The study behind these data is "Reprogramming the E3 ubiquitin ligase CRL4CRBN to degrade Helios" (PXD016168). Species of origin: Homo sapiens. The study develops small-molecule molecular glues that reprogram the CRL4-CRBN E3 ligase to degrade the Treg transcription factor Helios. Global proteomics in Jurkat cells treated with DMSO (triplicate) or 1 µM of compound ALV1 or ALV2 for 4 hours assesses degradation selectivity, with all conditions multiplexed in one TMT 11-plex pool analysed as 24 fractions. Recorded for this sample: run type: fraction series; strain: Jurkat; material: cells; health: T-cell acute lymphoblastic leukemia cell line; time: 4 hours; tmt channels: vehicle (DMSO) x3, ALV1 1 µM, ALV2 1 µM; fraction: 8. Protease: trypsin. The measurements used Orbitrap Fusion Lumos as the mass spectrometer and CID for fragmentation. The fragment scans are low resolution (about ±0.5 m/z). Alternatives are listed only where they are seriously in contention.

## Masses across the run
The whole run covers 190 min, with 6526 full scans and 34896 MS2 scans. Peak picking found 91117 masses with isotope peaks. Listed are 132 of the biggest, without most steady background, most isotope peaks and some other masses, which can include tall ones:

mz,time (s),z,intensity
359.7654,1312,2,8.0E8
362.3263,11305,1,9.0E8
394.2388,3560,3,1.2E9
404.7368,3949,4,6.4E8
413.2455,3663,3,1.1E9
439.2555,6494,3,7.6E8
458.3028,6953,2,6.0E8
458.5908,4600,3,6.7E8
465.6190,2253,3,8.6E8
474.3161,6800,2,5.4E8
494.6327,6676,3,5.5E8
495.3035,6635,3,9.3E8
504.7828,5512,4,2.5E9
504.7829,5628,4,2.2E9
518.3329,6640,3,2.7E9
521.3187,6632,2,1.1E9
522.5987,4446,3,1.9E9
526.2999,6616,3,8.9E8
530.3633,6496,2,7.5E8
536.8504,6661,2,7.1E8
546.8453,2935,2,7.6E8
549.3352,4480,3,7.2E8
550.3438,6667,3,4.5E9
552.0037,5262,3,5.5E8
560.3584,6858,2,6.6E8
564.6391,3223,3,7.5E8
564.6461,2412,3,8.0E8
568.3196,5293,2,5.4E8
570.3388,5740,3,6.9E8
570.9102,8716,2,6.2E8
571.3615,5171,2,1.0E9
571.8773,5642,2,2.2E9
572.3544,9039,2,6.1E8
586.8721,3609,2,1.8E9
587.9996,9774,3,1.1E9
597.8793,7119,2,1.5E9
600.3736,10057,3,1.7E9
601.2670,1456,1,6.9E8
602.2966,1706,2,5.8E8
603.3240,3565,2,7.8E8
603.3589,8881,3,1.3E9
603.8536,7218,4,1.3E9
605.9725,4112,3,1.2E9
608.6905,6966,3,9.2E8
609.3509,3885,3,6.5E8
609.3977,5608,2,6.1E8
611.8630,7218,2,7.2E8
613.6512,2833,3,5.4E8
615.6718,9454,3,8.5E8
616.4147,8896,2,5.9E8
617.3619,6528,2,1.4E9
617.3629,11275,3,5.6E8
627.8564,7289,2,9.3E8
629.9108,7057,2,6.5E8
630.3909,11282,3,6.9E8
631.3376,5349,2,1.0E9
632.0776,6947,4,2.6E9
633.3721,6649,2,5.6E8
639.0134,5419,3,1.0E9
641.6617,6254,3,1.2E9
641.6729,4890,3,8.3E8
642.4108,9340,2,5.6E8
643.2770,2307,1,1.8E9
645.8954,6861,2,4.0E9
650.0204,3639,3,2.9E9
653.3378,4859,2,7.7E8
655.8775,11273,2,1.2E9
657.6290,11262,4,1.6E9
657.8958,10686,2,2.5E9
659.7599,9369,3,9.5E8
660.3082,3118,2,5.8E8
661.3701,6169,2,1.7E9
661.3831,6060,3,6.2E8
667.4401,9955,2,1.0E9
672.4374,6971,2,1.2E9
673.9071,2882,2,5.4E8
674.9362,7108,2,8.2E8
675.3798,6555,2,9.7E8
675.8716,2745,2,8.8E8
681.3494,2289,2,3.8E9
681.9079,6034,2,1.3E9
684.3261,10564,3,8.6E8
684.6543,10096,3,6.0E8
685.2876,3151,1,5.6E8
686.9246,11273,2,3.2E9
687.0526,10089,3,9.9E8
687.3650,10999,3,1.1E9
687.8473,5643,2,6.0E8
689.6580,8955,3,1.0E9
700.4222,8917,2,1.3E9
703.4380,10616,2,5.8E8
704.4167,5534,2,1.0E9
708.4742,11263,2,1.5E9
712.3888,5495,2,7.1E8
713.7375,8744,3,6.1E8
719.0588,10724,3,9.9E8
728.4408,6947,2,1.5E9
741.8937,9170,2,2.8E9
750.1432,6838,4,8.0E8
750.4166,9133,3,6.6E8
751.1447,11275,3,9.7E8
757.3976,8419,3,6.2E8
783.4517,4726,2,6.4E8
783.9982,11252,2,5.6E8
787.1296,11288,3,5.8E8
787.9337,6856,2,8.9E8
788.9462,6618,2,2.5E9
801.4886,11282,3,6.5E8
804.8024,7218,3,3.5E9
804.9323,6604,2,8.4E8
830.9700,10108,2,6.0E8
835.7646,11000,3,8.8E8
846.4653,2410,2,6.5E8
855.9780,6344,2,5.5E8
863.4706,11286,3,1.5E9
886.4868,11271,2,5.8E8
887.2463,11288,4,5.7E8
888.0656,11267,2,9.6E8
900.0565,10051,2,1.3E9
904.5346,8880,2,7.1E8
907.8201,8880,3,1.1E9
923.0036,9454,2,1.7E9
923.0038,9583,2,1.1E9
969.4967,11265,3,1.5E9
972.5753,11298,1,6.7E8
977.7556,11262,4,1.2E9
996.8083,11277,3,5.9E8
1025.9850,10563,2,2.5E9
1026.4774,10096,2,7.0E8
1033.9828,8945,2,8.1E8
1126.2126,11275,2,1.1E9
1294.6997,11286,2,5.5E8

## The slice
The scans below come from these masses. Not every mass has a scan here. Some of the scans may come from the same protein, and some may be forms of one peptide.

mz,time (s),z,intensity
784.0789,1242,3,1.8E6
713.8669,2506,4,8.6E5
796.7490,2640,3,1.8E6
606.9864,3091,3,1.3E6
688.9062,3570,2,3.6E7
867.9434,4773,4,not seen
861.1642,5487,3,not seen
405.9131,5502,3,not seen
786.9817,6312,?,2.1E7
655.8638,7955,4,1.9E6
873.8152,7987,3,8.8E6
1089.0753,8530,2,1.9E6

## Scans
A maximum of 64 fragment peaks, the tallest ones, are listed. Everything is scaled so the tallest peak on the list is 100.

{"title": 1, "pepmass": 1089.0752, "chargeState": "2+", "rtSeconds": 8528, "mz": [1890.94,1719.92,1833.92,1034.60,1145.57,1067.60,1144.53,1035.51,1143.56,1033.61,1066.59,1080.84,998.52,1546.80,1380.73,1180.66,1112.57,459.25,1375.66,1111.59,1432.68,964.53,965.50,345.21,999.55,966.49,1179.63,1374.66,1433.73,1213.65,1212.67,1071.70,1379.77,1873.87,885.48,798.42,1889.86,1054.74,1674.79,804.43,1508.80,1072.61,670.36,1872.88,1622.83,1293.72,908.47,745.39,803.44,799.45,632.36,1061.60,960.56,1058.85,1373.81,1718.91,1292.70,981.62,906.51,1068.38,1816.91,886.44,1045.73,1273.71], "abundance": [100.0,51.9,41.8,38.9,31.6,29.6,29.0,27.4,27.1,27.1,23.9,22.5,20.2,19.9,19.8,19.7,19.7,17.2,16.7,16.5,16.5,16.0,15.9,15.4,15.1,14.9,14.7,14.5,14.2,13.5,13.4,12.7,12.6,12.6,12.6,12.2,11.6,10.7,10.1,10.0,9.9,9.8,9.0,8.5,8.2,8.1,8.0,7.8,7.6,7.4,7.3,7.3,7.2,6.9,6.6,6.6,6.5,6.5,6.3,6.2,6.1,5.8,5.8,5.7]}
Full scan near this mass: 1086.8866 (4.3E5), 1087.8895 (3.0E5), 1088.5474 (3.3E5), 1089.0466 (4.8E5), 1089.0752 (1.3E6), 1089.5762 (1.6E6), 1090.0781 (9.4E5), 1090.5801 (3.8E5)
Proposed sequence: [TMT6plex]-DNPNQSLLTGYIQTDLR
Chance of being right: 0.99
From: StAR-related lipid transfer protein 4 (STARD4, Q96DR4)
Fragment ions: 345.21 b1, 459.25 b2, 632.36 y5, 670.36 b4, 745.39 y6, 798.42 b5, 799.45 b5 13C, 885.48 b6, 886.44 b6 13C, 908.47 y7, 965.50 y8, 981.62 b7-NH3, 998.52 b7, 999.55 b7 13C, 1066.59 y9, 1111.59 b8, 1179.63 y10, 1212.67 b9, 1292.70 y11, 1379.77 y12, 1432.68 b11, 1433.73 b11 13C, 1718.91 y15, 1872.88 b15-NH3, 1889.86 b15

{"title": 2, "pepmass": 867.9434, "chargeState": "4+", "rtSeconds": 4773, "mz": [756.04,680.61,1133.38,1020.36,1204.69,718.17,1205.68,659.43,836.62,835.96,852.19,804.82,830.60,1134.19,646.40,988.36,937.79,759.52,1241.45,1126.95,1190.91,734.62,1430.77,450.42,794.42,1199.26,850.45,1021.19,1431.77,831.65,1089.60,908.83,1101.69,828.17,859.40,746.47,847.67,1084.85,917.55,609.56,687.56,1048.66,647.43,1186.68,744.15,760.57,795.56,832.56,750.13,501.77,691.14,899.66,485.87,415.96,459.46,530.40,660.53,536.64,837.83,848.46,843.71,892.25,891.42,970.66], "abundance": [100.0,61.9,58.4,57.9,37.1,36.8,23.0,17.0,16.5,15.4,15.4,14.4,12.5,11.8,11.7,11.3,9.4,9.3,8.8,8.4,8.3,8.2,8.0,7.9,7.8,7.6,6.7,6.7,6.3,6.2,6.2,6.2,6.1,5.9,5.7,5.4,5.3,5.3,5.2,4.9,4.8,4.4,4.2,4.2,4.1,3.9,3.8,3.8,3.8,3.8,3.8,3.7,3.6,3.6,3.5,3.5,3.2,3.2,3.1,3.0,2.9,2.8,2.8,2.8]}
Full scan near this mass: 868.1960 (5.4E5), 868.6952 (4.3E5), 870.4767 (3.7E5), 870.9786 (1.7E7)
Proposed sequence: [TMT6plex]-DTSLLASATDPEPC[Carbamidomethyl]SSPHRPQM[Oxidation]VSPVSK[TMT6plex]
Chance of being right: 0.99
From: Protein TMED8 (TMED8, Q6PL24)
Fragment ions: 609.56 y9 2+, 646.40 b4, 647.43 b4 13C, 659.43 y4, 660.53 y4 13C, 680.61 y16 3+, 687.56 y10 2+, 746.47 y5, 756.04 y18 3+ or y11 2+, 759.52 b5, 760.57 b5 13C, 804.82 y12 2+, 830.60 b6, 831.65 b6 13C, 891.42 y14 2+, 917.55 b7, 937.79 b24 3+, 970.66 b8-H2O, 1020.36 y16 2+, 1048.66 b18 2+, 1089.60 b9, 1126.95 b19 2+, 1133.38 y18 2+, 1186.68 b10-H2O, 1190.91 y19 2+, 1204.69 b10, 1205.68 b10 13C, 1241.45 y20 2+, 1430.77 b12, 1431.77 b12 13C

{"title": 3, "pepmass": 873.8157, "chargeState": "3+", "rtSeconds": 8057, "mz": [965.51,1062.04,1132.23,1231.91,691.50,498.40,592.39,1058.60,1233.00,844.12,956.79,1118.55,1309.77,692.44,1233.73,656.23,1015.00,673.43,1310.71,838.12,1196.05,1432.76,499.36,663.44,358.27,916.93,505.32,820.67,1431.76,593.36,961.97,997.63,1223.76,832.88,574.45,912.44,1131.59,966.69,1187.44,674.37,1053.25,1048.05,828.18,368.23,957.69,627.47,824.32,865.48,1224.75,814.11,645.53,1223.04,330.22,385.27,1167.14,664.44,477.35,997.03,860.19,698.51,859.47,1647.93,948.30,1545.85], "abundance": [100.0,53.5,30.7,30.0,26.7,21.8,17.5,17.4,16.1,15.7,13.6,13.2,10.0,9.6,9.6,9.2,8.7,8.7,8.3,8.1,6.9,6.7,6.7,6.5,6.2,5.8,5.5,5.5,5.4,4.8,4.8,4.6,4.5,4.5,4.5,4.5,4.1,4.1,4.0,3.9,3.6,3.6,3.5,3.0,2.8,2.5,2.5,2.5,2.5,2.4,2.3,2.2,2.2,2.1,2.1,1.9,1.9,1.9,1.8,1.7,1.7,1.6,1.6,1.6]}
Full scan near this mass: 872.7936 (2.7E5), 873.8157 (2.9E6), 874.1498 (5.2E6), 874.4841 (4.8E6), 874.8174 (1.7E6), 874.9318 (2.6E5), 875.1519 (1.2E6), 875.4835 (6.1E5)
Proposed sequence: [TMT6plex]-QFSVPPAPTRPSC[Carbamidomethyl]PAVAEIPLR
Chance of being right: 0.99
From: Kinesin-like protein KIF2C (KIF2C, Q99661)
Fragment ions: 330.22 a1, 358.27 b1, 368.23 y3-NH3, 385.27 y3, 477.35 a2, 498.40 y4, 499.36 y4 13C, 505.32 b2, 574.45 b3-H2O, 592.39 b3, 593.36 b3 13C, 627.47 y5, 656.23 b10 2+, 663.44 a4, 673.43 b4-H2O, 691.50 b4, 692.44 b4 13C, 698.51 y6, 828.18 b13 2+, 956.79 y18-NH3 2+ or b7, 965.51 y9 or y18 2+, 1015.00 y19 2+, 1062.04 b18 2+, 1118.55 b19 2+, 1131.59 y21 2+, 1309.77 y12

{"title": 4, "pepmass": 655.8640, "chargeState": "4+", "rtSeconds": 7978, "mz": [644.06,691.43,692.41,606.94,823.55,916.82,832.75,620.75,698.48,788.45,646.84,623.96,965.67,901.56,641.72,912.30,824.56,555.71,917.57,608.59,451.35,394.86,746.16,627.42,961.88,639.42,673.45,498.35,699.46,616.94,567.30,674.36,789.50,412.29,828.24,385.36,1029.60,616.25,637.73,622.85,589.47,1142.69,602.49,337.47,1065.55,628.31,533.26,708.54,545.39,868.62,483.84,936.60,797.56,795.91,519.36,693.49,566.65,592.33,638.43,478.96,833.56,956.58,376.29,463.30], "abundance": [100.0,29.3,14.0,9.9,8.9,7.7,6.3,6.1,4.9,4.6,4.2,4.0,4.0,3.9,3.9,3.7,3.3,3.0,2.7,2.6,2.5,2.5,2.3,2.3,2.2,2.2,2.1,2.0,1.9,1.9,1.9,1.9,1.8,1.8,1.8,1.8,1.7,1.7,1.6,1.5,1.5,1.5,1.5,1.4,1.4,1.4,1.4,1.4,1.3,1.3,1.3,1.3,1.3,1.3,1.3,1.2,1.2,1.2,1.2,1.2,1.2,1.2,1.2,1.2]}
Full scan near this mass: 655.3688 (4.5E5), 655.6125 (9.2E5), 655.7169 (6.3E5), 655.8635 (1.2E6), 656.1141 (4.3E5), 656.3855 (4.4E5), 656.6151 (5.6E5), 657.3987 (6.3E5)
Proposed sequence: [TMT6plex]-QFSVPPAPTRPSC[Carbamidomethyl]PAVAEIPLR isolated at M+1
Chance of being right: 0.99
From: Kinesin-like protein KIF2C (KIF2C, Q99661)
Fragment ions: 606.94 y11 2+, 627.42 y5, 644.06 y18 3+, 673.45 b4-H2O, 691.43 b4, 692.41 b4 13C, 698.48 y6, 699.46 y6 13C, 788.45 b5, 789.50 b5 13C, 823.55 y15-H2O 2+, 832.75 y15 2+, 912.30 b15 2+, 916.82 y17 2+, 965.67 y9

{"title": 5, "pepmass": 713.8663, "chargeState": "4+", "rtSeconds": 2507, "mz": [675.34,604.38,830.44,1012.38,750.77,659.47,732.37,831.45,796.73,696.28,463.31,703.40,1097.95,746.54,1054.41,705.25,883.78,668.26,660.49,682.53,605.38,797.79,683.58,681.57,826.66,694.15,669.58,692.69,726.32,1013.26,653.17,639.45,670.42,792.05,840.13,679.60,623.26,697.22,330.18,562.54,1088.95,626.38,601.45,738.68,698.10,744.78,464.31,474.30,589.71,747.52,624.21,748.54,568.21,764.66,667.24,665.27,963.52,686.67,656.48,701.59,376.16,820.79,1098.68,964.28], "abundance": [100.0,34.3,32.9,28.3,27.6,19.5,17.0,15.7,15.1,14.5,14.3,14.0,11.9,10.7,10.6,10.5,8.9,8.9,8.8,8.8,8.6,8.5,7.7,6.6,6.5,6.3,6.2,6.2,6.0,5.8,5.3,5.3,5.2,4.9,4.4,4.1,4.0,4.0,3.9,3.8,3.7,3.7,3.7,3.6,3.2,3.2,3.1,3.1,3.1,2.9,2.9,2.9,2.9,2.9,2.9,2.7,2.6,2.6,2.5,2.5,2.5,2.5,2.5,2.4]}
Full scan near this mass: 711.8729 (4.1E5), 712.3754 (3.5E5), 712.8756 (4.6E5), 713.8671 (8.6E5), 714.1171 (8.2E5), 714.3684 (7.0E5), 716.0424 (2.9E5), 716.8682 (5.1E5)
Against scan 2, this peptide measures about 616.31 Da lighter. The peaks in common include that scan's y4 and y5. Shifted by that mass, divided by the ion's charge: that scan's b24 3+ to 732.37 (b18 3+ here).
Proposed sequence: [TMT6plex]-SATDPEPC[Carbamidomethyl]SSPHRPQMVSPVSK[TMT6plex]
Chance of being right: 0.99
From: Protein TMED8 (TMED8, Q6PL24)
Fragment ions: 463.31 y2, 464.31 y2 13C, 562.54 y3, 604.38 b4, 605.38 b4 13C, 659.47 y4, 660.49 y4 13C, 675.34 y16 3+, 703.40 b17 3+, 732.37 b18 3+, 746.54 y5, 747.52 y5 13C, 750.77 y18 3+, 796.73 y12 2+, 830.44 b6, 831.45 b6 13C, 883.78 y14 2+, 963.52 y15 2+, 1012.38 y16 2+, 1054.41 b17 2+, 1097.95 b18 2+

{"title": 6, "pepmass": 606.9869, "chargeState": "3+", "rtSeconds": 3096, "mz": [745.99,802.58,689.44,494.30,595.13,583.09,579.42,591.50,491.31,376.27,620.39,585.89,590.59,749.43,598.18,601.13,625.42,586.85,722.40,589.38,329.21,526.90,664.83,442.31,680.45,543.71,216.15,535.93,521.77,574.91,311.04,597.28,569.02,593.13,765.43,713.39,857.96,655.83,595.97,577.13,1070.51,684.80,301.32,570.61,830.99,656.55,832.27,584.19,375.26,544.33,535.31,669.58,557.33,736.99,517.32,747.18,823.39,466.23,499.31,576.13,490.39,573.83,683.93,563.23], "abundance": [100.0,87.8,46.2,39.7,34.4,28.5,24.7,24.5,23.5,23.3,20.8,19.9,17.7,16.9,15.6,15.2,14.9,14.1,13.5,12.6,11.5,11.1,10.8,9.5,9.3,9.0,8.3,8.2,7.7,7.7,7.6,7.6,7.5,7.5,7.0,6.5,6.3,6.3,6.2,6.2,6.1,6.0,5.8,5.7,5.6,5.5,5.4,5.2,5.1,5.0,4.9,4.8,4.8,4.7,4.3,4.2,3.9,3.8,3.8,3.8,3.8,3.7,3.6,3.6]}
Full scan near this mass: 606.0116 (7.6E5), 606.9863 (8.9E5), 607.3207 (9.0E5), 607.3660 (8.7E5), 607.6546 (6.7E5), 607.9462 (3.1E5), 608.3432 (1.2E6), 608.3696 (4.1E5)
Proposed sequence: NTLIQYHSIEEDK[TMT6plex]
Chance of being right: 0.99
From: StAR-related lipid transfer protein 4 (STARD4, Q96DR4)
Fragment ions: 216.15 b2, 329.21 b3, 375.26 y4 2+, 376.27 y1, 442.31 b4, 491.31 y2, 526.90 b9-H2O 2+, 535.93 b9 2+, 543.71 y7 2+, 591.50 b10-H2O 2+, 601.13 precursor-H2O 3+, 620.39 y3, 625.42 y8 2+, 664.83 b11 2+, 680.45 y9-H2O 2+, 689.44 y9 2+, 713.39 b12-H2O 2+, 722.40 b12 2+, 745.99 y10 2+, 749.43 y4, 802.58 y11 2+, 1070.51 b9

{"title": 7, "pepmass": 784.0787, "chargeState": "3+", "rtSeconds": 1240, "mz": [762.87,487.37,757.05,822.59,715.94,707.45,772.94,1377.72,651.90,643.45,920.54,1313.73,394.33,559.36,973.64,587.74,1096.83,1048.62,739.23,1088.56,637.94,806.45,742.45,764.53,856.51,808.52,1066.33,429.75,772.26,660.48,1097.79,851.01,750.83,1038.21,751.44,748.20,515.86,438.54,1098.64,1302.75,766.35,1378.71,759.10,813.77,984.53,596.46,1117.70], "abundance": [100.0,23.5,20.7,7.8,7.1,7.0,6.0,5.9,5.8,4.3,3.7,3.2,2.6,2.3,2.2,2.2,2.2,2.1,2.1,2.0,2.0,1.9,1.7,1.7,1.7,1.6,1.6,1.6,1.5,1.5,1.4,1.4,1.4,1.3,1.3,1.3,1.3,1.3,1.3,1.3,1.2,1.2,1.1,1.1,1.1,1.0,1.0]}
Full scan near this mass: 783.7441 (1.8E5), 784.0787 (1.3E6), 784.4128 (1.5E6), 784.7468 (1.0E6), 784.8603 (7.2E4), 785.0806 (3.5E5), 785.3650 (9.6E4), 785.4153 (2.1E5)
Proposed sequence: [TMT6plex]-K[TMT6plex]AEADGSGQQNVGM[Oxidation]NLTR
Chance of being right: 0.99
From: Polyhomeotic-like protein 1 (PHC1, P78364)
Fragment ions: 394.33 b3 2+, 487.37 b5 2+, 707.45 y6, 715.94 b10 2+, 772.94 b11 2+, 822.59 b12 2+, 920.54 y8, 973.64 b5, 1048.62 y9, 1088.56 b17 2+, 1377.72 y13, 1378.71 y13 13C

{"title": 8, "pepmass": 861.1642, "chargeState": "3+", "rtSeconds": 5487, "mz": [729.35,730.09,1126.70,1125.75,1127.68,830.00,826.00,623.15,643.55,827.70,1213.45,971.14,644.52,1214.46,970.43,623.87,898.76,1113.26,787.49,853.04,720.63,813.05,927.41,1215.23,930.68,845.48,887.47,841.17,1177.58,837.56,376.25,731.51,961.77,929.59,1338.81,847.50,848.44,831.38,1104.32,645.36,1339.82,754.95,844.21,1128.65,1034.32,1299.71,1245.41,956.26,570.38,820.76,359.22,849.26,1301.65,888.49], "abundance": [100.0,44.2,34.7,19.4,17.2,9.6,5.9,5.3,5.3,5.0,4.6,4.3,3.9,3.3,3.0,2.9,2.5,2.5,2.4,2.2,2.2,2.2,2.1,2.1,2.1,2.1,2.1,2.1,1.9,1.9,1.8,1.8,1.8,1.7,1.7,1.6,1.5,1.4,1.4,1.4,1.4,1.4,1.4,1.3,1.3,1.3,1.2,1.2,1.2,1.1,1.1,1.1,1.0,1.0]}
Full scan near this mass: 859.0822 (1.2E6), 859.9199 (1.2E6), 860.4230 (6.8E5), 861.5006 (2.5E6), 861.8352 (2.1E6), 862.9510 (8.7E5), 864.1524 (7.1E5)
Proposed sequence: [TMT6plex]-EGTGALEK[TMT6plex]PDPVAAGSPGLK[TMT6plex]
Chance of being right: 0.98
From: Zinc finger protein 764 (ZNF764, Q96H86) (or a close relative)
Fragment ions: 623.15 b8 2+, 643.55 y4, 729.35 b10 2+, 787.49 y6, 887.47 b7, 888.49 b7 13C, 970.43 b16 2+, 1125.75 y10

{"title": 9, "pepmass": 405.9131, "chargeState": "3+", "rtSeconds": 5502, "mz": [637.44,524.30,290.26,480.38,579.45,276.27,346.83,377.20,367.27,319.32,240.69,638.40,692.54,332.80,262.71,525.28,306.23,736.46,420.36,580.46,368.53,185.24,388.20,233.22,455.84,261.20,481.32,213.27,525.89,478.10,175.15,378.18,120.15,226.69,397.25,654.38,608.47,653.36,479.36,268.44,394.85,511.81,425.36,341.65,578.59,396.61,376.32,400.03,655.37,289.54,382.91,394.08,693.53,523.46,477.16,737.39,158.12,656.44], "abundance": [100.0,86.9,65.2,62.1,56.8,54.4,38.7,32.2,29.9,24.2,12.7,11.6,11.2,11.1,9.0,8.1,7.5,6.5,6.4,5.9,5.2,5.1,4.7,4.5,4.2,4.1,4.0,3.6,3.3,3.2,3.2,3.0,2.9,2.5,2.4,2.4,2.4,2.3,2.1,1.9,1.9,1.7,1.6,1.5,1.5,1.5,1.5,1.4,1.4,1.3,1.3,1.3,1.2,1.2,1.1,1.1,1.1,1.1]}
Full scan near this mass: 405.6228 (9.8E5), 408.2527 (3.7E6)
Proposed sequence: [TMT6plex]-HIVIFAMR
Chance of being right: 0.99
From: Histone-lysine N-methyltransferase 2A (KMT2A, Q03164)
Fragment ions: 120.15 Imm-F, 175.15 y1, 240.69 b2 2+, 262.71 y4 2+, 290.26 b3 2+, 306.23 y2, 319.32 y5 2+, 346.83 b4 2+, 367.27 b1, 377.20 y3, 378.18 y3 13C, 420.36 b5 2+, 455.84 b6 2+, 480.38 b2, 481.32 b2 13C, 524.30 y4, 525.28 y4 13C, 579.45 b3, 580.46 b3 13C, 637.44 y5, 638.40 y5 13C, 692.54 b4, 693.53 b4 13C, 736.46 y6, 737.39 y6 13C

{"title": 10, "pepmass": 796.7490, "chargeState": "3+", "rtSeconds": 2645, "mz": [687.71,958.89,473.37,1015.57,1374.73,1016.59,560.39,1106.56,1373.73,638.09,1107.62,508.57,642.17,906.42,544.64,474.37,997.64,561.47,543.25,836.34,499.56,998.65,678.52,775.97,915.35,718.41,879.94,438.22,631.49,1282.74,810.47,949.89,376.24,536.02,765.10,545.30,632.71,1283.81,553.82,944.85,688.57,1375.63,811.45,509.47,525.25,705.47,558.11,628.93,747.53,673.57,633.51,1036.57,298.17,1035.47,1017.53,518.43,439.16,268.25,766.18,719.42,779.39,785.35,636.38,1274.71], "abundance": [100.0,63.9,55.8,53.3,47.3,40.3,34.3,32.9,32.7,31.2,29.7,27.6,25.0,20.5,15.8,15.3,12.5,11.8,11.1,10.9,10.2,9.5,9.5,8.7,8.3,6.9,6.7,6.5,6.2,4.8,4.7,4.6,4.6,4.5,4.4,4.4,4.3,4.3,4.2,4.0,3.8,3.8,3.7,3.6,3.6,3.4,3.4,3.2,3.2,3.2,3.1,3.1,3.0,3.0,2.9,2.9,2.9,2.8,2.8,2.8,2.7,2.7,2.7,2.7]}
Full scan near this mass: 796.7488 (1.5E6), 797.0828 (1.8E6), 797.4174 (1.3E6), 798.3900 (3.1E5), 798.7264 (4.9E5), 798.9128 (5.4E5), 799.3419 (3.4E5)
Proposed sequence: [TMT6plex]-AETSEGSGSAPAVPEASASPK[TMT6plex]
Chance of being right: 0.99
From: Methyl-CpG-binding protein 2 (MECP2, P51608)
Fragment ions: 376.24 y1, 473.37 y2, 474.37 y2 13C, 508.57 y8 2+, 544.64 b10-H2O 2+, 553.82 b10 2+, 560.39 y3, 561.47 y3 13C, 628.93 b12-H2O 2+, 631.49 y4, 638.09 b12 2+, 642.17 y11 2+, 678.52 b13-H2O 2+, 687.71 b13 2+, 718.41 y5, 747.53 b5, 836.34 b16 2+, 906.42 b18-H2O 2+ or b18-NH3 2+, 915.35 b18 2+, 958.89 b19 2+, 997.64 y8-H2O, 998.65 y8-H2O 13C, 1015.57 y8, 1016.59 y8 13C, 1035.47 b9, 1106.56 b10, 1274.71 b12, 1282.74 y11, 1283.81 y11 13C, 1373.73 b13

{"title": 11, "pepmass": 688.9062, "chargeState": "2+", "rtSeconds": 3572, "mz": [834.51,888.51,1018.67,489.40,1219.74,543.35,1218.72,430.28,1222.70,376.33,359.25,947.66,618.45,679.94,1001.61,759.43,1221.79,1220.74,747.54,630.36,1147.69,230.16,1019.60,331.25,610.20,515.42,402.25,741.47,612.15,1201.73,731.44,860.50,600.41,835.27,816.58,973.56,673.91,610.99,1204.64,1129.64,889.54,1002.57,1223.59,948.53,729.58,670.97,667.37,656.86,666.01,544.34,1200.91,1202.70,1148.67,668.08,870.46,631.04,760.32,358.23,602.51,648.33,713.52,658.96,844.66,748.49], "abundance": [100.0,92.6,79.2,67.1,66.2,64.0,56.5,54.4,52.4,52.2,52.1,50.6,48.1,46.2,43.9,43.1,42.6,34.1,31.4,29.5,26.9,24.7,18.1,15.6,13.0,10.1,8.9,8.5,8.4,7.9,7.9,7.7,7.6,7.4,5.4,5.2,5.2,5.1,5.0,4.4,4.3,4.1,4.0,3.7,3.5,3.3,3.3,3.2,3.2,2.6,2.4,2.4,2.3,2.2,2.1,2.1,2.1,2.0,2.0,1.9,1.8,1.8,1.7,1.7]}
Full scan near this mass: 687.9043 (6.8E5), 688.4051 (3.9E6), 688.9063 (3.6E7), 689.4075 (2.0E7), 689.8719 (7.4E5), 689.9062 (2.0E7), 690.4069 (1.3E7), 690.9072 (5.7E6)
Proposed sequence: [TMT6plex]-EALSEEIK[TMT6plex]
Chance of being right: 0.99
From: Guanylate kinase (GUK1, Q16774)
Fragment ions: 331.25 a1, 358.23 y1-H2O, 359.25 b1, 376.33 y1, 402.25 a2, 430.28 b2, 489.40 y2, 515.42 a3, 543.35 b3, 544.34 b3 13C, 600.41 y3-H2O, 618.45 y3, 630.36 b4, 679.94 precursor-H2O 2+, 729.58 y4-H2O, 731.44 a5, 741.47 b5-H2O, 747.54 y4, 748.49 y4 13C, 759.43 b5, 760.32 b5 13C, 816.58 y5-H2O, 834.51 y5, 860.50 a6, 870.46 b6-H2O, 888.51 b6, 889.54 b6 13C, 947.66 y6, 948.53 y6 13C, 973.56 a7, 1001.61 b7, 1002.57 b7 13C, 1018.67 y7, 1019.60 y7 13C

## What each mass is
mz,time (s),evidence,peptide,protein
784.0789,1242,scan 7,[TMT6plex]-K[TMT6plex]AEADGSGQQNVGM[Oxidation]NLTR,PHC1
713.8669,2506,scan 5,[TMT6plex]-SATDPEPC[Carbamidomethyl]SSPHRPQMVSPVSK[TMT6plex],TMED8
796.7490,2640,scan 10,[TMT6plex]-AETSEGSGSAPAVPEASASPK[TMT6plex],MECP2
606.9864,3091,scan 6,NTLIQYHSIEEDK[TMT6plex],STARD4
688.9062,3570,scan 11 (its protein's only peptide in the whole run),[TMT6plex]-EALSEEIK[TMT6plex],GUK1 (rests on one peptide)
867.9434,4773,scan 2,[TMT6plex]-DTSLLASATDPEPC[Carbamidomethyl]SSPHRPQM[Oxidation]VSPVSK[TMT6plex],TMED8
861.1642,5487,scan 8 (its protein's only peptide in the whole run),[TMT6plex]-EGTGALEK[TMT6plex]PDPVAAGSPGLK[TMT6plex],ZNF764 (or a close relative) (rests on one peptide)
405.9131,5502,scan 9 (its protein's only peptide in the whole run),[TMT6plex]-HIVIFAMR,KMT2A (rests on one peptide)
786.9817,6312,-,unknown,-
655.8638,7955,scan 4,[TMT6plex]-QFSVPPAPTRPSC[Carbamidomethyl]PAVAEIPLR isolated at M+1,KIF2C
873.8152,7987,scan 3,[TMT6plex]-QFSVPPAPTRPSC[Carbamidomethyl]PAVAEIPLR,KIF2C
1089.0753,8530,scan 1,[TMT6plex]-DNPNQSLLTGYIQTDLR,STARD4

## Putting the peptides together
- Scans 1 and 6: 2 peptides of StAR-related lipid transfer protein 4 (STARD4, Q96DR4). These scans cover residues 16-28 and 162-178 of its 205 residues.
- Scans 2 and 5: 2 peptides of Protein TMED8 (TMED8, Q6PL24). These scans cover residues 48-75 of its 325 residues.